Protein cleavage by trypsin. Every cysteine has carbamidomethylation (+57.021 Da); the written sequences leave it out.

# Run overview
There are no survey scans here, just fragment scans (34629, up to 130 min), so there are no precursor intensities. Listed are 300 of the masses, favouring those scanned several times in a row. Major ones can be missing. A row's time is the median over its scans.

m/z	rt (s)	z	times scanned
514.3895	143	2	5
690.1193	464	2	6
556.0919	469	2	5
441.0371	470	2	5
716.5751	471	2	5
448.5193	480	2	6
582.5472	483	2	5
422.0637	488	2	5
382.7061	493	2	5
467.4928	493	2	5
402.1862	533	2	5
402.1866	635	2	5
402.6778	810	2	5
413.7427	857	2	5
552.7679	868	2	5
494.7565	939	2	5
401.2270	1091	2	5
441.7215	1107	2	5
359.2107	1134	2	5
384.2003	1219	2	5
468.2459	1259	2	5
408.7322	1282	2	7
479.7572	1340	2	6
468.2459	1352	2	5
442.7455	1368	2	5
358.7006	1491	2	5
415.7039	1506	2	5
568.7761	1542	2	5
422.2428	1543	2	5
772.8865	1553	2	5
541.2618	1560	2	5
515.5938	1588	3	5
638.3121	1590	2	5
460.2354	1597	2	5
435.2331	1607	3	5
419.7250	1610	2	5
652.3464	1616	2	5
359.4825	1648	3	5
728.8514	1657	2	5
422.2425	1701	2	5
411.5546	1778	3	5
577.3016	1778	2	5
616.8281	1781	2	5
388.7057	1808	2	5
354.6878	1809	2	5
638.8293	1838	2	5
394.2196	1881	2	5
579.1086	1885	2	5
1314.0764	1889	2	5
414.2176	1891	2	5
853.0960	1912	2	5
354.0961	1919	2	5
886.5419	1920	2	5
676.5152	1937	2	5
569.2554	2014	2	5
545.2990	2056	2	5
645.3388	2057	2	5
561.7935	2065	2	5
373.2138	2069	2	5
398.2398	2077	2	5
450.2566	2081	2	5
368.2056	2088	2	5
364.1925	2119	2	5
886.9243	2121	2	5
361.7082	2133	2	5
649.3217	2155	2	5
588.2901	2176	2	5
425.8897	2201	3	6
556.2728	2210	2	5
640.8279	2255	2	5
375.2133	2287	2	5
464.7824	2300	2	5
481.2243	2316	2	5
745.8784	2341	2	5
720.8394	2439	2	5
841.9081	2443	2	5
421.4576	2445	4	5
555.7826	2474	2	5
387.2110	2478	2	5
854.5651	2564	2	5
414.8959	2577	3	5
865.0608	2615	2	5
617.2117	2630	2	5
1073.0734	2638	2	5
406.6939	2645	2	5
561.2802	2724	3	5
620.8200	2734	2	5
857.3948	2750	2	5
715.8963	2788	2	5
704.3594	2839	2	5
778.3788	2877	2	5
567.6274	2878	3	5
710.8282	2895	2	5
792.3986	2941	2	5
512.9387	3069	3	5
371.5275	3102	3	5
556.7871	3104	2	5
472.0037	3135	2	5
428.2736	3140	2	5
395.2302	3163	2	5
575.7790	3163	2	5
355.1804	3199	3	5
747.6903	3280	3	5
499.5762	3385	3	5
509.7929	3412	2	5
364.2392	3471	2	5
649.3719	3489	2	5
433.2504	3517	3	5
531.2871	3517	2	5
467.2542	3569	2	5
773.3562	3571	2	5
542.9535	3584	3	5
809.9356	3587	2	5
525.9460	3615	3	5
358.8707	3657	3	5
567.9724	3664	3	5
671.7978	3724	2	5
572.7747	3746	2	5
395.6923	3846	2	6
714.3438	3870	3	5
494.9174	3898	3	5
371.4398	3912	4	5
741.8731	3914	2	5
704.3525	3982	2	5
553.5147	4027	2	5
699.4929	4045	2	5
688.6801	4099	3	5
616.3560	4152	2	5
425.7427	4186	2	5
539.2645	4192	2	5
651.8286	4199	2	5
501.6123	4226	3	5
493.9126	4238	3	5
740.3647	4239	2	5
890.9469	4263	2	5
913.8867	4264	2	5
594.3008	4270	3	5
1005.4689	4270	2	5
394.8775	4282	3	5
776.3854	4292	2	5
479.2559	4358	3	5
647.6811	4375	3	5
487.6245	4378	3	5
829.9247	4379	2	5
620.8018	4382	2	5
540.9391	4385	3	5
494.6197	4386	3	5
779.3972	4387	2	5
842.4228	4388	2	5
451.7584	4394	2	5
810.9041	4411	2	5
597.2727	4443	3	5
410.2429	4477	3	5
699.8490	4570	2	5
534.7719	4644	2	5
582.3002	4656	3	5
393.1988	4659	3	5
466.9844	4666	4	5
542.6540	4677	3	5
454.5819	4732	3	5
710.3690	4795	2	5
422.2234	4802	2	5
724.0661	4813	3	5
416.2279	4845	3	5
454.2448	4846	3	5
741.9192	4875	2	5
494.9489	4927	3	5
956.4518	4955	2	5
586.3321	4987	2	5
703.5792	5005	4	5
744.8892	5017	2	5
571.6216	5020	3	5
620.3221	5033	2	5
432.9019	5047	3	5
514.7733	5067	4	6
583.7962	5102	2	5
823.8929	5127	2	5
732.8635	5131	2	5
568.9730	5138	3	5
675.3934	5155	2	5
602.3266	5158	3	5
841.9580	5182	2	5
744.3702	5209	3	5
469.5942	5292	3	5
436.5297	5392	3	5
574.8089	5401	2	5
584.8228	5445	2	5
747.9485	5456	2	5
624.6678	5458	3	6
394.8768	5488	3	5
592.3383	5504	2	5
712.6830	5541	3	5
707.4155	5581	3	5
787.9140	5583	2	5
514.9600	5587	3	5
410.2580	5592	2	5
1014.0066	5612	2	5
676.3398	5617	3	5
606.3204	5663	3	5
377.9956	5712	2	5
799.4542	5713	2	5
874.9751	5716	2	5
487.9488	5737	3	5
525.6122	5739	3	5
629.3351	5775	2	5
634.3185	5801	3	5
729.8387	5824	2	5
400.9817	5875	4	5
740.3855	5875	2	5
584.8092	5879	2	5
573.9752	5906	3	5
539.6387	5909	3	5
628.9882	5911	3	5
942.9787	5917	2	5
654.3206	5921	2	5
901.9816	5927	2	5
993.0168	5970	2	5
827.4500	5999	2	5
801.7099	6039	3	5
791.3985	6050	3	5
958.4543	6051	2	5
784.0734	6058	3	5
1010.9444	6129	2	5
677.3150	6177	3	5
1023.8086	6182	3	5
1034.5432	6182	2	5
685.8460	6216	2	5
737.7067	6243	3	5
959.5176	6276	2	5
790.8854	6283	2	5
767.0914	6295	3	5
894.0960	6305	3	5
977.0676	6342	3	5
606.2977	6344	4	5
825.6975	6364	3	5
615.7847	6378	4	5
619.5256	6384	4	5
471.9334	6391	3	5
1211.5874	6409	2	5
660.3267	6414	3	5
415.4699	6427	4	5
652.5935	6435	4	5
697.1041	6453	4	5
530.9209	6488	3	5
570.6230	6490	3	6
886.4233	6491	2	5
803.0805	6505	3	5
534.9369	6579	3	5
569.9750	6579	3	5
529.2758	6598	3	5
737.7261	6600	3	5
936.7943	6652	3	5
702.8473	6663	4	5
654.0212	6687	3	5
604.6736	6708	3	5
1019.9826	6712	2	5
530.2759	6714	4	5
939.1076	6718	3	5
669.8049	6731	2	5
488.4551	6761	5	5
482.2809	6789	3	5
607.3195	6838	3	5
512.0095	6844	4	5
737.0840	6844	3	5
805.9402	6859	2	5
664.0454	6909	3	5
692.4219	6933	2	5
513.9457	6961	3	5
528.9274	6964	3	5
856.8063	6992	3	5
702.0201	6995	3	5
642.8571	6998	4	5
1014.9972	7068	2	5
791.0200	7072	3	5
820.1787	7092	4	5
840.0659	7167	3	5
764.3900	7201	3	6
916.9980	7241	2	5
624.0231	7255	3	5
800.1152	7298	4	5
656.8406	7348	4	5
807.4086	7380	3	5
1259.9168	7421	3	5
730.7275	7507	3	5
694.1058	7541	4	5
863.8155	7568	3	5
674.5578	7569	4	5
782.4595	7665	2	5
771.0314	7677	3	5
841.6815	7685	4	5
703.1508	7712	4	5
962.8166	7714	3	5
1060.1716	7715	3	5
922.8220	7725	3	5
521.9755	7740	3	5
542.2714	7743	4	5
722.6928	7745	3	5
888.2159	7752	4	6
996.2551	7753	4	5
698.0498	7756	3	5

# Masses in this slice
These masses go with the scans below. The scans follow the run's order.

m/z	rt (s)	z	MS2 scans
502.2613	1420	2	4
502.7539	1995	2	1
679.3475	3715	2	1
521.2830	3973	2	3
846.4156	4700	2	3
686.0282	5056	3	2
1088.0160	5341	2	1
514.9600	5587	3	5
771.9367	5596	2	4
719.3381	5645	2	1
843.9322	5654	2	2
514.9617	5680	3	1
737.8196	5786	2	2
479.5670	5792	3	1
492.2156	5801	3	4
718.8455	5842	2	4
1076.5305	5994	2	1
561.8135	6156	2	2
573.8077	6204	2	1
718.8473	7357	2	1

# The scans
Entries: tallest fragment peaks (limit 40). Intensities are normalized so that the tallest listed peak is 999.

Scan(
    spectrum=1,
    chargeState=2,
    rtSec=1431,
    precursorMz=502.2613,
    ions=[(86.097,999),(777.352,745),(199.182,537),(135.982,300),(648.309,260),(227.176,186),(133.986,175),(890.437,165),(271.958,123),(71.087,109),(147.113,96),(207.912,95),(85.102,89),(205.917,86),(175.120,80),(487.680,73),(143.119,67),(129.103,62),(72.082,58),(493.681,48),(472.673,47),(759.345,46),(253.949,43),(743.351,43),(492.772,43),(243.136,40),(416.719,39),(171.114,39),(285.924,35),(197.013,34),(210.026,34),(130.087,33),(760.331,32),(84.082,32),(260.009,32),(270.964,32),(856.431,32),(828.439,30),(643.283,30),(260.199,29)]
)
Shortlist:
* ILEGNNSTR [confident]
Assigned peaks: y1 at 175.120, y6 at 648.309, y7 at 777.352, y8 at 890.437, b2 at 227.176, y7-H2O at 759.345, y7-NH3 at 760.331, a2 at 199.182, LE internal at 243.136, imm(L/I) at 86.097

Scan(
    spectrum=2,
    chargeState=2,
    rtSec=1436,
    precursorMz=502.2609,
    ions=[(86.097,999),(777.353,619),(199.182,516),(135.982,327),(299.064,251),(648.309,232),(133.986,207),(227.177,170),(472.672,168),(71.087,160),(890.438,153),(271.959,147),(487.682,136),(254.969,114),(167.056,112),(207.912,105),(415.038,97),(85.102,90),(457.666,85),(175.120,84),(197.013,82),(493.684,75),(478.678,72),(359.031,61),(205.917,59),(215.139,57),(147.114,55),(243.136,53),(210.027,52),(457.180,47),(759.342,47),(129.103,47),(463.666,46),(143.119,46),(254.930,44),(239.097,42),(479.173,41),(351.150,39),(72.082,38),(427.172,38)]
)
Same precursor as scan 1 and at about the same time. Recurring here: that scan's b2, y1, y6, y7 and y8.
Shortlist:
* ILEGNNSTR [confident]
Assigned peaks: y1 at 175.120, y6 at 648.309, y7 at 777.353, y8 at 890.438, b2 at 227.177, y7-H2O at 759.342, a2 at 199.182, LE-CO internal at 215.139, LE internal at 243.136, imm(L/I) at 86.097

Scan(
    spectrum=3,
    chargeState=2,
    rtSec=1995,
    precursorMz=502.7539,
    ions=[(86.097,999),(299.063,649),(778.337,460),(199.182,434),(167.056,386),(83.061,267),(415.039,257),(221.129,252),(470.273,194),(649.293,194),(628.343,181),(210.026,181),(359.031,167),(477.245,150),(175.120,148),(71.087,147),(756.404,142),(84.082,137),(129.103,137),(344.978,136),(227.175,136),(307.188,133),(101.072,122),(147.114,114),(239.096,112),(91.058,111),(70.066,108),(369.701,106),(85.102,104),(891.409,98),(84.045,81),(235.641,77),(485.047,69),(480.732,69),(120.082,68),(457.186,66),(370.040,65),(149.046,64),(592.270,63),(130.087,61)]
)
Relative to scan 1, the neutral mass is about 0.99 Da heavier. Shared peaks include that scan's b2 and y1. Shifted by that mass: scan 1's y6 to 649.293, y7 to 778.337, y8 to 891.409.
Shortlist:
* ILEGN(+0.98)NSTR [confident]
Assigned peaks: y1 at 175.120, y4 at 477.245, y5 at 592.270, y6 at 649.293, y7 at 778.337, y8 at 891.409, b2 at 227.175, a2 at 199.182, imm(E-H2O) at 84.045, imm(L/I) at 86.097

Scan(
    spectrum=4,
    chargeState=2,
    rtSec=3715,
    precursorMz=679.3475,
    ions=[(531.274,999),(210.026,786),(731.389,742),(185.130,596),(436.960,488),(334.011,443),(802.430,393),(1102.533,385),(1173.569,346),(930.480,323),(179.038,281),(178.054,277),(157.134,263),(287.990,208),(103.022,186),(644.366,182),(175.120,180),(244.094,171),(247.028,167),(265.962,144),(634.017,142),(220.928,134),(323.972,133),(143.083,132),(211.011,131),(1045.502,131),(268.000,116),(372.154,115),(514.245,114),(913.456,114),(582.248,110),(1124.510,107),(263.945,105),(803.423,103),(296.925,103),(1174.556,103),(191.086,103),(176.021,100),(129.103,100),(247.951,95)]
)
Shortlist:
* IAAGDQASLPMQR [confident]
Assigned peaks: y1 at 175.120, y4 at 531.274, y5 at 644.366, y6 at 731.389, y7 at 802.430, y8 at 930.480, y9 at 1045.502, y10 at 1102.533, y11 at 1173.569, b2 at 185.130, y4-NH3 at 514.245, y8-NH3 at 913.456, a2 at 157.134, AA internal at 143.083, DQ internal at 244.094, AGDQ internal at 372.154

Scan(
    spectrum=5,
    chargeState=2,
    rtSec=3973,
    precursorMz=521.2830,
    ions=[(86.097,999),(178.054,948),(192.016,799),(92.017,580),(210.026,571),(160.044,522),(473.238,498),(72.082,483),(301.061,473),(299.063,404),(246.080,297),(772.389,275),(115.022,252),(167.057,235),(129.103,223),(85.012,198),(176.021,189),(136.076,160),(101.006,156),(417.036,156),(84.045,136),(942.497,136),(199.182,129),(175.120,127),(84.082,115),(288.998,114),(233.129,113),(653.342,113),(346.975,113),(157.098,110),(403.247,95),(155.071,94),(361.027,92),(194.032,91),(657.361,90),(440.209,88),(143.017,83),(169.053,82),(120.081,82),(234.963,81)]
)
Shortlist:
* VGLGEIPGGDK [probable]
Assigned peaks: y5 at 473.238, y8 at 772.389, y10 at 942.497, b2 at 157.098, a2 at 129.103, imm(V) at 72.082, imm(E-H2O) at 84.045, imm(K-NH3) at 84.082, imm(L/I) at 86.097

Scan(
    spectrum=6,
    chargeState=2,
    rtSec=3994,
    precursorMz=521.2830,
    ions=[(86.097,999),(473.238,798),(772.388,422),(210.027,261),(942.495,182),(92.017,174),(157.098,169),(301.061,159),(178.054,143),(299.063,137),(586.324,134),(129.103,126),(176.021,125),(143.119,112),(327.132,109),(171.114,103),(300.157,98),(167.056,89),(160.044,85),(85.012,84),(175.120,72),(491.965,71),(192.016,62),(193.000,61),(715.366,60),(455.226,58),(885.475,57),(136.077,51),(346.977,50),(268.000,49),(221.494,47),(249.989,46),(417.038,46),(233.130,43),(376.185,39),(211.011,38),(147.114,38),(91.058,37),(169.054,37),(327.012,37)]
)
Same precursor as scan 5 and at about the same time. The peaks in common include scan 5's b2, y5, y8 and y10.
Shortlist:
* VGLGEIPGGDK [confident]
Assigned peaks: y1 at 147.114, y4 at 376.185, y5 at 473.238, y6 at 586.324, y7 at 715.366, y8 at 772.388, y9 at 885.475, y10 at 942.495, b2 at 157.098, y5-H2O at 455.226, a2 at 129.103, GL-CO internal at 143.119, GL internal at 171.114, LGE internal at 300.157, PGGD internal at 327.132, imm(L/I) at 86.097

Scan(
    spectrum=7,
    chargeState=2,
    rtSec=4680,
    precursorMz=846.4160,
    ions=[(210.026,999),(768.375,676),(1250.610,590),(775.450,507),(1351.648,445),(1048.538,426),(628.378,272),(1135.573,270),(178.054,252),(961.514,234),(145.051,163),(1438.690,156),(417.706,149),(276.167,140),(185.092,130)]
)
Shortlist:
* VGPSTDSSADFGPVVTR [confident]
Assigned peaks: y2 at 276.167, y6 at 628.378, y7 at 775.450, y9 at 961.514, y10 at 1048.538, y11 at 1135.573, y12 at 1250.610, y13 at 1351.648, y14 at 1438.690, y15 2+ at 768.375, PS internal at 185.092

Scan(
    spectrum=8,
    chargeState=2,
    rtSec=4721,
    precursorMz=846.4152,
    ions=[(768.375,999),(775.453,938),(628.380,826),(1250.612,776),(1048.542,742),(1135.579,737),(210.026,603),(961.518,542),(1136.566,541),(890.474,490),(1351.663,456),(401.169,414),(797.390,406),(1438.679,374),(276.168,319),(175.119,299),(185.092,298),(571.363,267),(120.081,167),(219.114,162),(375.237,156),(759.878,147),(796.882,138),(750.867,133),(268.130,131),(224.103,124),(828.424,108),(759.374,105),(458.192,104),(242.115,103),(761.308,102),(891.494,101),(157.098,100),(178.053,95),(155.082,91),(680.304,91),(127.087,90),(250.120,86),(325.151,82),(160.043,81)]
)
Same precursor as scan 7. Recurring here: scan 7's y7, y9, y10, y11, y12, y13, y14 and y15 2+.
Shortlist:
* VGPSTDSSADFGPVVTR [confident]
Assigned peaks: y1 at 175.119, y2 at 276.168, y3 at 375.237, y5 at 571.363, y6 at 628.380, y7 at 775.453, y8 at 890.474, y9 at 961.518, y10 at 1048.542, y11 at 1135.579, y12 at 1250.612, y13 at 1351.663, y14 at 1438.679, y15 2+ at 768.375, y16 2+ at 796.882, b2 at 157.098, y15-H2O 2+ at 759.374, GP-CO internal at 127.087, GP internal at 155.082, PS internal at 185.092, GPS-H2O internal at 224.103, GPS internal at 242.115, PSTD internal at 401.169, imm(F) at 120.081, y15-H2O 2+ iso1 at 759.878

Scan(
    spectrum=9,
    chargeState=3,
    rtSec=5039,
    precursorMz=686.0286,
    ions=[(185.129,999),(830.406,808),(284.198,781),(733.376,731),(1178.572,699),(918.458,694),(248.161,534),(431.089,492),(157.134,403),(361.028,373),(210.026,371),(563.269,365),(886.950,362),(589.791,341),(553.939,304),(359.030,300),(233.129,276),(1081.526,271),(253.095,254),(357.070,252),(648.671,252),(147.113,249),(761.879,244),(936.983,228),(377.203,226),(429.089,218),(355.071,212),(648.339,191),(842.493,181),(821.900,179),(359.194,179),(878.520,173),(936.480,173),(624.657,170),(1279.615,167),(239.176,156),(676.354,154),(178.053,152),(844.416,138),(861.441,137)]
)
Shortlist:
* IAVIHDKTPYGQGLADETK [confident]
Assigned peaks: y1 at 147.113, y2 at 248.161, y3 at 377.203, y5 at 563.269, y6 at 676.354, y7 at 733.376, y8 at 861.441, y9 at 918.458, y10 at 1081.526, y11 at 1178.572, y11 2+ at 589.791, y12 at 1279.615, y14 2+ at 761.879, y15 2+ at 830.406, y16 2+ at 886.950, y17 2+ at 936.480, y17 3+ at 624.657, y18 3+ at 648.339, b2 at 185.129, b3 at 284.198, b8 at 878.520, y3-H2O at 359.194, y8-NH3 at 844.416, y15-NH3 2+ at 821.900, a2 at 157.134, HD internal at 253.095, y18 3+ iso1 at 648.671, y17 2+ iso1 at 936.983

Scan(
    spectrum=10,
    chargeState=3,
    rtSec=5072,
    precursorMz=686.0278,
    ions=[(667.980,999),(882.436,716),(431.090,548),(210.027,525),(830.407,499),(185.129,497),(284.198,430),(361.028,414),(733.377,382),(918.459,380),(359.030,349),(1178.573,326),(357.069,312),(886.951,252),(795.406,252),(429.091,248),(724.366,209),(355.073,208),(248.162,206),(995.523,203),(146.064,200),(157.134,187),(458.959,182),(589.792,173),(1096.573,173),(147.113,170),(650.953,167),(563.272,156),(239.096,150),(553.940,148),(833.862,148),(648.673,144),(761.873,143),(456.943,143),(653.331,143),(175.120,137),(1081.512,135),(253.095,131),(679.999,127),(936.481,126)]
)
The same precursor as scan 9. Shared peaks include that scan's y9, y10, y11, y11 2+, y14 2+, y15 2+, y16 2+ and y17 2+.
Shortlist:
* IAVIHDKTPYGQGLADETK [confident]
Assigned peaks: y1 at 147.113, y2 at 248.162, y5 at 563.272, y7 at 733.377, y9 at 918.459, y10 at 1081.512, y11 at 1178.573, y11 2+ at 589.792, y14 2+ at 761.873, y15 2+ at 830.407, y16 2+ at 886.951, y17 2+ at 936.481, b2 at 185.129, b3 at 284.198, a2 at 157.134

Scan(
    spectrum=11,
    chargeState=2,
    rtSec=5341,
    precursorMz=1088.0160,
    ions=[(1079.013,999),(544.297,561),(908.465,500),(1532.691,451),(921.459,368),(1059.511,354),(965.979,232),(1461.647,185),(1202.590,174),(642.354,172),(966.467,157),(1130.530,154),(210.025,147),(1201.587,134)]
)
Shortlist:
* GITSANVAEMAASSENPEIQR [probable]
Assigned peaks: y5 at 642.354, y9 at 1059.511, y10 at 1130.530, y11 at 1201.587, y13 at 1461.647, y14 at 1532.691, p-H2O 2+ at 1079.013, y11 iso1 at 1202.590

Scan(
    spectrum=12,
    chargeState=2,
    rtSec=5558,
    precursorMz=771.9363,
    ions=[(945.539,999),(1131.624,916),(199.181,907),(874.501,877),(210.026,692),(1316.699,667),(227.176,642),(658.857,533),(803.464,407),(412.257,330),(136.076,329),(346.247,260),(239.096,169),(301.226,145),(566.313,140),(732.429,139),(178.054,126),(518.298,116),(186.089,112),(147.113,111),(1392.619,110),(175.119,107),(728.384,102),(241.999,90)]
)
Shortlist:
* LIGQWAAATLGDKAK [confident]
Assigned peaks: y1 at 147.113, y3 at 346.247, y5 at 518.298, y7 at 732.429, y8 at 803.464, y9 at 874.501, y10 at 945.539, y11 at 1131.624, y11 2+ at 566.313, y13 at 1316.699, y13 2+ at 658.857, b2 at 227.176, b4 at 412.257, a2 at 199.181, GQ internal at 186.089

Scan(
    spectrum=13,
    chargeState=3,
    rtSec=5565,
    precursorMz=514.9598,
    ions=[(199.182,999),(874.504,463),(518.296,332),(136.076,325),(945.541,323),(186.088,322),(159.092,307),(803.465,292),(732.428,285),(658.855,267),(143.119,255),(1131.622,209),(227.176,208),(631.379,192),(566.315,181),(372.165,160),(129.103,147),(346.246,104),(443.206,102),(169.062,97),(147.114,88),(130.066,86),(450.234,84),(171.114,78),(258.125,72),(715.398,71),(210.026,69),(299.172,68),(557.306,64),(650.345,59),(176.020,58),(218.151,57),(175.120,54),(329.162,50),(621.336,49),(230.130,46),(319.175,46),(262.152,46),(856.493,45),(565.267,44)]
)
The same neutral mass as scan 12, at another charge and at about the same time. The peaks in common include that scan's y5, y7, y8, y9, y10, y11, y11 2+ and y13 2+.
Shortlist:
* LIGQWAAATLGDKAK [confident]
Assigned peaks: y1 at 147.114, y2 at 218.151, y3 at 346.246, y5 at 518.296, y6 at 631.379, y7 at 732.428, y8 at 803.465, y9 at 874.504, y10 at 945.541, y11 at 1131.622, y11 2+ at 566.315, y13 2+ at 658.855, y14 2+ at 715.398, b2 at 227.176, y1-H2O at 129.103, y9-H2O at 856.493, y11-H2O 2+ at 557.306, y12-H2O 2+ at 621.336, y13-NH3 2+ at 650.345, a2 at 199.182, IG-CO internal at 143.119, IG internal at 171.114, GQ internal at 186.088, WA-CO internal at 230.130, WA internal at 258.125, IGQ internal at 299.172, WAA internal at 329.162, GQW internal at 372.165, GQWA internal at 443.206, imm(W) at 159.092

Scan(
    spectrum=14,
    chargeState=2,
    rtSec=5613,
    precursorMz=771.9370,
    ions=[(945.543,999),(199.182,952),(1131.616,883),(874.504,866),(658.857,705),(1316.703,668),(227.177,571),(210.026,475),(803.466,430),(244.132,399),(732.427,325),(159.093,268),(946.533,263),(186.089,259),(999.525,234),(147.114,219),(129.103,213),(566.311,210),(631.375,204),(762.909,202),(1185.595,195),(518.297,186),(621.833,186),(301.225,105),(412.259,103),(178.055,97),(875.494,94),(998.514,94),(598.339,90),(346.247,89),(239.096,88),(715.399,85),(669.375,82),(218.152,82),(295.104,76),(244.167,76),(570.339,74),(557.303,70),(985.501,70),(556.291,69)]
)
The same precursor as scan 12. The peaks in common include scan 12's y7, y8, y9, y10, y11, y11 2+, y13 and y13 2+.
Shortlist:
* LIGQWAAATLGDKAK [confident]
Assigned peaks: y1 at 147.114, y2 at 218.152, y3 at 346.247, y5 at 518.297, y6 at 631.375, y7 at 732.427, y8 at 803.466, y9 at 874.504, y10 at 945.543, y11 at 1131.616, y11 2+ at 566.311, y13 at 1316.703, y13 2+ at 658.857, y14 2+ at 715.399, b2 at 227.177, b4 at 412.259, b5 at 598.339, b6 at 669.375, y1-H2O at 129.103, y12-NH3 2+ at 621.833, a2 at 199.182, a5 at 570.339, GQ internal at 186.089, DK internal at 244.132, imm(W) at 159.093

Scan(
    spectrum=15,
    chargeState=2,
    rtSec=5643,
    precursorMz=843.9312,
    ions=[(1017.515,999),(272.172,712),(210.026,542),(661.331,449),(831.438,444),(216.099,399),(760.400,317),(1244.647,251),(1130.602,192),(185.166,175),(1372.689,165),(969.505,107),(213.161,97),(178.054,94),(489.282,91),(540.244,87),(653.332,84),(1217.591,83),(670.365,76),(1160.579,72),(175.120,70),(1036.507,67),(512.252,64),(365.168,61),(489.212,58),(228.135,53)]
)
Shortlist:
* TNVQNIWAVGDVTNR [confident]
Assigned peaks: y1 at 175.120, y4 at 489.282, y6 at 661.331, y7 at 760.400, y8 at 831.438, y9 at 1017.515, y10 at 1130.602, y11 at 1244.647, b2 at 216.099, b5-NH3 at 540.244, b6-NH3 at 653.332, VQ internal at 228.135

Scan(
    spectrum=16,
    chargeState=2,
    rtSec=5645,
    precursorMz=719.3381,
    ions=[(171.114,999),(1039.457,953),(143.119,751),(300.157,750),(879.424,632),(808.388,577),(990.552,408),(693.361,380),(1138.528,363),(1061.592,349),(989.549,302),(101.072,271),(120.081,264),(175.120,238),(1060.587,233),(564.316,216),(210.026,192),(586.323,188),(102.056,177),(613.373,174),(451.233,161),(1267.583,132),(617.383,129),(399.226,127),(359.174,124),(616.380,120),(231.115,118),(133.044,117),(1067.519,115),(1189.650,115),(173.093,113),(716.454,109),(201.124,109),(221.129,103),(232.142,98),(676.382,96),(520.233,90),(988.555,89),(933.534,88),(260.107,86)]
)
Shortlist:
* GLEVCAN(+0.98)EIFER [confident]
Assigned peaks: y1 at 175.120, y3 at 451.233, y4 at 564.316, y5 at 693.361, y6 at 808.388, y7 at 879.424, y8 at 1039.457, y8 2+ at 520.233, y9 at 1138.528, b2 at 171.114, b3 at 300.157, b4 at 399.226, a2 at 143.119, VC internal at 260.107, imm(E) at 102.056, imm(F) at 120.081, imm(C(cam)) at 133.044

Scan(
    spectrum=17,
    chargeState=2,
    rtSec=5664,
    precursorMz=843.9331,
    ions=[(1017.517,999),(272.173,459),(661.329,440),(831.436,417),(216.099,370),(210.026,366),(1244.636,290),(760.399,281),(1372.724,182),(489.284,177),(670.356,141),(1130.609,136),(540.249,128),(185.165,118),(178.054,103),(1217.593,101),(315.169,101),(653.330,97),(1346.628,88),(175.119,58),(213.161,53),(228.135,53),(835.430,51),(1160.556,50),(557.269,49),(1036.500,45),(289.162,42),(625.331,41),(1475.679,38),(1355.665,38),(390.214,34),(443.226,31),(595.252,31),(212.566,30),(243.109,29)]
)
Same precursor as scan 15 and at about the same time. Recurring here: scan 15's y1, y4, y6, y7, y8, y9, y10 and y11.
Shortlist:
* TNVQNIWAVGDVTNR [confident]
Assigned peaks: y1 at 175.119, y2 at 289.162, y3 at 390.214, y4 at 489.284, y6 at 661.329, y7 at 760.399, y8 at 831.436, y9 at 1017.517, y10 at 1130.609, y11 at 1244.636, y12 at 1372.724, b2 at 216.099, b3 at 315.169, b4 at 443.226, b5 at 557.269, b6 at 670.356, y12-NH3 at 1355.665, b5-NH3 at 540.249, b6-NH3 at 653.330, p-NH3 2+ at 835.430, VQ internal at 228.135, QN internal at 243.109

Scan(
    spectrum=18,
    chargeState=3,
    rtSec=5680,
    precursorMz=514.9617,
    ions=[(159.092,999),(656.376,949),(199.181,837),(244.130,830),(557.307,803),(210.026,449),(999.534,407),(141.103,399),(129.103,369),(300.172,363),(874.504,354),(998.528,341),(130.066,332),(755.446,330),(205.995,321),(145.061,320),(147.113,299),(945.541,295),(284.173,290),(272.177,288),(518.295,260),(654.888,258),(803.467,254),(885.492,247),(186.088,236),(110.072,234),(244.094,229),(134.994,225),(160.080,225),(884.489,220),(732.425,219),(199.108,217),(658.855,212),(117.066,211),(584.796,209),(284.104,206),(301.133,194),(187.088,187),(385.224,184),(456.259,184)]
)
Same neutral mass as scan 14, at another charge. The peaks in common include scan 14's y1, y5, y7, y8, y9, y10 and y13 2+.
Shortlist:
* LIGQWAAATLGDKAK [confident]
Assigned peaks: y1 at 147.113, y5 at 518.295, y7 at 732.425, y8 at 803.467, y9 at 874.504, y10 at 945.541, y13 2+ at 658.855, y1-H2O at 129.103, y11-H2O 2+ at 557.307, a2 at 199.181, imm(W) at 159.092
Probable co-eluting peptide: SGVLWNEVVTATHK (3+), giving b2 at 145.061, b3 at 244.130, y2 at 284.173, y3 at 385.224, y4 at 456.259, y6 at 656.376, y7 at 755.446, y8 at 884.489, y9 at 998.528

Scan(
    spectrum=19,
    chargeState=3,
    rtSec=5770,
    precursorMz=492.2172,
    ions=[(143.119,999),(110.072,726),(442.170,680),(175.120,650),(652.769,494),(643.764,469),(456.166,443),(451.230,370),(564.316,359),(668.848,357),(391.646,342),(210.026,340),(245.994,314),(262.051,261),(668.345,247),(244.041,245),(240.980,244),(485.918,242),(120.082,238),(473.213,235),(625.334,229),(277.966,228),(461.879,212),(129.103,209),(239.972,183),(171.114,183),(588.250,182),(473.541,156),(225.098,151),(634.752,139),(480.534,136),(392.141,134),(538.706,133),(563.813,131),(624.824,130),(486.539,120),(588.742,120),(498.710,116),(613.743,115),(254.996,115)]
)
Relative to scan 16, the neutral mass is about 36.97 Da heavier. Shared peaks include scan 16's b2, y1, y3 and y4. Shifted by that mass, divided by the ion's charge: scan 16's y8 2+ to 538.706.
Shortlist:
* GLEVCANEIFER with a potassium ion in place of a proton (+37.956 Da) (unlocalised) [probable]
Assigned peaks: y1 at 175.120, y3 at 451.230, y4 at 564.316, y8 2+ at 538.706, y9 2+ at 588.250, y10 2+ at 652.769, y11 3+ at 473.213, b2 at 171.114, y10-H2O 2+ at 643.764, a2 at 143.119, p-NH3 3+ at 486.539, imm(F) at 120.082

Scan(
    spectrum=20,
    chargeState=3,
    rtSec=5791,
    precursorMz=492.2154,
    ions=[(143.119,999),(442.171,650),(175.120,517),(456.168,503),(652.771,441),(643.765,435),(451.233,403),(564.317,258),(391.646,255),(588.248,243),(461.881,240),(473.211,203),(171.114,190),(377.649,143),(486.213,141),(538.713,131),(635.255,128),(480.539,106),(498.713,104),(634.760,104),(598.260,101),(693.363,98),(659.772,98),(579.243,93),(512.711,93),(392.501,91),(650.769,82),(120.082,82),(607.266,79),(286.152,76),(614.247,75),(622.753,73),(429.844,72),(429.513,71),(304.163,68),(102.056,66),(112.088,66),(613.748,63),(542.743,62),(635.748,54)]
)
Shortlist: unknown

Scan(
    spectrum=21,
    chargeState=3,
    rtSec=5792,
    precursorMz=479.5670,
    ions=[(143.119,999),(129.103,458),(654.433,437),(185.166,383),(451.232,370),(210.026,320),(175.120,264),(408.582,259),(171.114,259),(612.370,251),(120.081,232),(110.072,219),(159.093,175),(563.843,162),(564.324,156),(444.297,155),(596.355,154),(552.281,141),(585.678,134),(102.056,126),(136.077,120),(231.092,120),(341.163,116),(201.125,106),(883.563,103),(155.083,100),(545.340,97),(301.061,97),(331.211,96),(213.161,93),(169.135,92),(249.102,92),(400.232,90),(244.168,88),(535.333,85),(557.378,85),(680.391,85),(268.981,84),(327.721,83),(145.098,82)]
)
Relative to scan 16, this peptide measures about 0.98 Da lighter. Shared peaks include that scan's b2, y1, y3 and y4.
Shortlist:
* GLEVCANEIFER [probable]
Assigned peaks: y1 at 175.120, y3 at 451.232, y4 at 564.324, b2 at 171.114, a2 at 143.119, imm(E) at 102.056, imm(F) at 120.081

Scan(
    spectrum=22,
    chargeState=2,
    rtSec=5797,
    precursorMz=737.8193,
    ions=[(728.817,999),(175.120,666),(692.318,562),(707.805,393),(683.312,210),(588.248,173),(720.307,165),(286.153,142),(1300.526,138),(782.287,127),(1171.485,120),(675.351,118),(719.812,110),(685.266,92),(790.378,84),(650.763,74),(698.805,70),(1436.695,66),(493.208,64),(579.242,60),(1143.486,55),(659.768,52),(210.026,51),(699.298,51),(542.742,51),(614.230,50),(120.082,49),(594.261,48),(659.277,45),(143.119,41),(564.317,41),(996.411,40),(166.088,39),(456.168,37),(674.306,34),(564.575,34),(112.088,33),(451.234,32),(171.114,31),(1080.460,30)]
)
Relative to scan 21, the neutral mass is about 37.94 Da heavier. Shared peaks include that scan's b2, y1, y3 and y4.
Shortlist:
* GLEVCANEIFER with a calcium ion in place of two protons (+37.947 Da); the site is not settled [probable]
Assigned peaks: y1 at 175.120, y3 at 451.234, y4 at 564.317, b2 at 171.114, b7 at 782.287, b10 at 1171.485, b11 at 1300.526, y2-H2O at 286.153, y5-H2O at 675.351, y6-NH3 at 790.378, a2 at 143.119, a10 at 1143.486, p-H2O 2+ at 728.817, imm(R-NH3) at 112.088, imm(F) at 120.082

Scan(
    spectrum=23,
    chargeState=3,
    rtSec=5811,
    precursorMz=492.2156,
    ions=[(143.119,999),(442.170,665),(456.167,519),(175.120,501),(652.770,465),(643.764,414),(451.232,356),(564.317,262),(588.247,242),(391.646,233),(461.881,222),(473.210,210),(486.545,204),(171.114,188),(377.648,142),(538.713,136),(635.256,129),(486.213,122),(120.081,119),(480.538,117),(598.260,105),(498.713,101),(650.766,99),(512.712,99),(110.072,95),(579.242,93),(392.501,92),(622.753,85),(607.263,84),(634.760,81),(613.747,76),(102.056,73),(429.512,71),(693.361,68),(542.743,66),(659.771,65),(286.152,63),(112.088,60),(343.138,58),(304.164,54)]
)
The same neutral mass as scan 22, at another charge and at about the same time. A modification may sit on another residue here, which would move the fragments between the two sites. Recurring here: scan 22's b2, y1, y3 and y4.
Shortlist:
* GLEVCANEIFER with a calcium ion in place of two protons (+37.947 Da); the site is not settled [probable]
Assigned peaks: y1 at 175.120, y2 at 304.164, y3 at 451.232, y4 at 564.317, y8 2+ at 538.713, y9 2+ at 588.247, y9 3+ at 392.501, y10 2+ at 652.770, y11 3+ at 473.210, b2 at 171.114, y2-H2O at 286.152, y9-H2O 2+ at 579.242, y10-H2O 2+ at 643.764, a2 at 143.119, p-H2O 3+ at 486.213, p-NH3 3+ at 486.545, imm(E) at 102.056, imm(R-NH3) at 112.088, imm(F) at 120.081

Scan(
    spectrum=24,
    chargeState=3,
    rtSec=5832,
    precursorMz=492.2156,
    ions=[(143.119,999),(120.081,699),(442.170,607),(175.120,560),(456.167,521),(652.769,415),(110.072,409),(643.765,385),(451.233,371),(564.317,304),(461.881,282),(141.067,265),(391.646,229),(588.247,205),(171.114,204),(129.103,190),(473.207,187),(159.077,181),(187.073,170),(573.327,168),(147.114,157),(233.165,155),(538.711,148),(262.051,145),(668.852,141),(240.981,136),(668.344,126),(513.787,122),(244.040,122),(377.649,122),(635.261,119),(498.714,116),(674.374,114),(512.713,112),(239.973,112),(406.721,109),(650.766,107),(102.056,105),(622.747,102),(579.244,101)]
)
Same precursor as scan 23 and at about the same time. Recurring here: that scan's b2, y1, y3, y4, y8 2+, y9 2+, y10 2+ and y11 3+.
Shortlist:
* GLEVCANEIFER, carrying a calcium ion in place of two protons (+37.947 Da) at an undetermined site [probable]
Assigned peaks: y1 at 175.120, y3 at 451.233, y4 at 564.317, y8 2+ at 538.711, y9 2+ at 588.247, y10 2+ at 652.769, y11 3+ at 473.207, b2 at 171.114, y9-H2O 2+ at 579.244, y10-H2O 2+ at 643.765, a2 at 143.119, imm(E) at 102.056, imm(F) at 120.081

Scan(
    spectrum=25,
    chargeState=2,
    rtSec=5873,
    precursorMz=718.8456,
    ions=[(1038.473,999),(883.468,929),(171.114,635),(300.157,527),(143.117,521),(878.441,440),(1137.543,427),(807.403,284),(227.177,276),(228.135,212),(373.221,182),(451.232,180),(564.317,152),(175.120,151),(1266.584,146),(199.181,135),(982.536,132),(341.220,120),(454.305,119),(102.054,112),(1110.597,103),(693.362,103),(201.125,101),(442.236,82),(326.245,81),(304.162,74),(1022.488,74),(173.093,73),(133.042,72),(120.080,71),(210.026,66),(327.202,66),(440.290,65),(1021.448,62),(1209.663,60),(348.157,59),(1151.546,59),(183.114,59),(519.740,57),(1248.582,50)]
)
Same neutral mass as scan 21, in a different charge state. The peaks in common include that scan's b2, y1, y3 and y4.
Shortlist:
* GLEVCANEIFER [confident]
Assigned peaks: y1 at 175.120, y2 at 304.162, y3 at 451.232, y4 at 564.317, y5 at 693.362, y6 at 807.403, y7 at 878.441, y8 at 1038.473, y8 2+ at 519.740, y9 at 1137.543, y10 at 1266.584, b2 at 171.114, b3 at 300.157, y8-NH3 at 1021.448, y10-H2O at 1248.582, a2 at 143.117, imm(E) at 102.054, imm(F) at 120.080

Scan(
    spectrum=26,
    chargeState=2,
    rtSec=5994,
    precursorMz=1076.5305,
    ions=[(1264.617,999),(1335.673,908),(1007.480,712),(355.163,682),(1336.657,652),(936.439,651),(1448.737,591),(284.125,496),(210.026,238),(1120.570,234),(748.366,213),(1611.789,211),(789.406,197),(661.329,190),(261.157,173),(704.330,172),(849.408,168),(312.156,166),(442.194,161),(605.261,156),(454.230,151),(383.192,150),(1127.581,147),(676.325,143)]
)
Shortlist:
* VPDAASYLAGSIASTSSNAQNK [confident]
Assigned peaks: y2 at 261.157, y6 at 661.329, y7 at 748.366, y8 at 849.408, y9 at 936.439, y10 at 1007.480, y11 at 1120.570, y13 at 1264.617, y15 at 1448.737, y16 at 1611.789, b3 at 312.156, b4 at 383.192, b5 at 454.230, b7 at 704.330, b12-H2O at 1127.581, PDA internal at 284.125, PDAA internal at 355.163, PDAAS internal at 442.194, PDAASY internal at 605.261

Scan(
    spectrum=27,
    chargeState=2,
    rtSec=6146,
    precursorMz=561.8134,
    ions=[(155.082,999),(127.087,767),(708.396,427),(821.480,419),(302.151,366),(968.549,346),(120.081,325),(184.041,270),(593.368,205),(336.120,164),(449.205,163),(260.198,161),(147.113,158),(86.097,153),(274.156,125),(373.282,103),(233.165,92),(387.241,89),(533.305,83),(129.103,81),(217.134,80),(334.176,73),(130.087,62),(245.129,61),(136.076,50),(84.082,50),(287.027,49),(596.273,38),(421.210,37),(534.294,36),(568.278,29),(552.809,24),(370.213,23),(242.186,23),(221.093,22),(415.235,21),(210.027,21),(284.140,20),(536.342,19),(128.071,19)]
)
Shortlist:
* GPFIDGYLLK [confident]
Assigned peaks: y1 at 147.113, y2 at 260.198, y3 at 373.282, y4 at 536.342, y5 at 593.368, y6 at 708.396, y7 at 821.480, y8 at 968.549, y9 2+ at 533.305, b2 at 155.082, b3 at 302.151, b4 at 415.235, y1-H2O at 129.103, y1-NH3 at 130.087, y2-H2O at 242.186, b3-H2O at 284.140, a2 at 127.087, a3 at 274.156, a4 at 387.241, p-H2O 2+ at 552.809, PF-CO internal at 217.134, GY internal at 221.093, PF internal at 245.129, GYL internal at 334.176, DGY internal at 336.120, IDGY internal at 449.205, imm(K-NH3) at 84.082, imm(L/I) at 86.097, imm(F) at 120.081, imm(Y) at 136.076

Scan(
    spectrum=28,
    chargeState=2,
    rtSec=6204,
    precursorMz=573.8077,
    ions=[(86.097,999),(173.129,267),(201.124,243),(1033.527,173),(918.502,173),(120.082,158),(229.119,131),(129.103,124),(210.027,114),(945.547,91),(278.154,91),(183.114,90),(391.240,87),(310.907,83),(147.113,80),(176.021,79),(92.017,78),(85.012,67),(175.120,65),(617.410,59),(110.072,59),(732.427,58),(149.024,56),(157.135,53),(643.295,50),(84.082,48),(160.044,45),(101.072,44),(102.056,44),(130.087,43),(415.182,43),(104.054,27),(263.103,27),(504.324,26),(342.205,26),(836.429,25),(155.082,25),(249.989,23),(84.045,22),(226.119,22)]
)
Shortlist:
* LDGEDLLIMK [likely]
* IDGEDLLIMK [unlikely]
Assigned peaks, taking the likeliest candidate: y1 at 147.113, y2 at 278.154, y3 at 391.240, y4 at 504.324, y5 at 617.410, y6 at 732.427, y8 at 918.502, y9 at 1033.527, b2 at 229.119, b4 at 415.182, b6 at 643.295, y1-H2O at 129.103, y1-NH3 at 130.087, a2 at 201.124, DLL internal at 342.205, imm(E-H2O) at 84.045, imm(K-NH3) at 84.082, imm(L/I) at 86.097, imm(E) at 102.056, imm(M) at 104.054

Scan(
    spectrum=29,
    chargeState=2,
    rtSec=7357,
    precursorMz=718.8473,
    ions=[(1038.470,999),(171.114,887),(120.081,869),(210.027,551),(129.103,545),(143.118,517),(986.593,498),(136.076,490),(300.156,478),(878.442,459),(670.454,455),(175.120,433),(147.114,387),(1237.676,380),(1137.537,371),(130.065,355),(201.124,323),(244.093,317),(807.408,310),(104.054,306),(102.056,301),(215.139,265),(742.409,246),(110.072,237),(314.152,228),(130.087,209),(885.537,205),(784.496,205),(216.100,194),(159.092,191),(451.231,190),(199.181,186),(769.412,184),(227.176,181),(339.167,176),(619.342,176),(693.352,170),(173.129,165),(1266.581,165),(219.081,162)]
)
The same neutral mass as scan 21, in a different charge state, but 26 min later. Recurring here: scan 21's b2, y1 and y3.
Shortlist:
* GLEVCANEIFER [confident]
Assigned peaks: y1 at 175.120, y3 at 451.231, y5 at 693.352, y6 at 807.408, y7 at 878.442, y8 at 1038.470, y9 at 1137.537, y10 at 1266.581, b2 at 171.114, b3 at 300.156, a2 at 143.118, NE-CO internal at 216.100, NE internal at 244.093, imm(E) at 102.056, imm(F) at 120.081

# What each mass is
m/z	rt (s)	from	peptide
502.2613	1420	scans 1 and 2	ILEGNNSTR
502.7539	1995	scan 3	ILEGN(+0.98)NSTR
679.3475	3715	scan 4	IAAGDQASLPMQR
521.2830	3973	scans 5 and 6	VGLGEIPGGDK
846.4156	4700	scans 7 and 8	VGPSTDSSADFGPVVTR
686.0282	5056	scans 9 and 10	IAVIHDKTPYGQGLADETK
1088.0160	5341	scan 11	GITSANVAEMAASSENPEIQR
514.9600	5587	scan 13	LIGQWAAATLGDKAK
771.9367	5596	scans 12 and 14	LIGQWAAATLGDKAK
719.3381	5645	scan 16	GLEVCAN(+0.98)EIFER
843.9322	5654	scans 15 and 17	TNVQNIWAVGDVTNR
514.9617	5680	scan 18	LIGQWAAATLGDKAK
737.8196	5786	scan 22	GLEVCANEIFER + a calcium ion in place of two protons (+37.947 Da) (site open)
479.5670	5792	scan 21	GLEVCANEIFER
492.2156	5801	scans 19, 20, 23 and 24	GLEVCANEIFER, carrying a calcium ion in place of two protons (+37.947 Da) at an undetermined site
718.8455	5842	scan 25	GLEVCANEIFER
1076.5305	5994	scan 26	VPDAASYLAGSIASTSSNAQNK
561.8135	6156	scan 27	GPFIDGYLLK
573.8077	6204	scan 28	LDGEDLLIMK (I or L uncertain)
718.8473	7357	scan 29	GLEVCANEIFER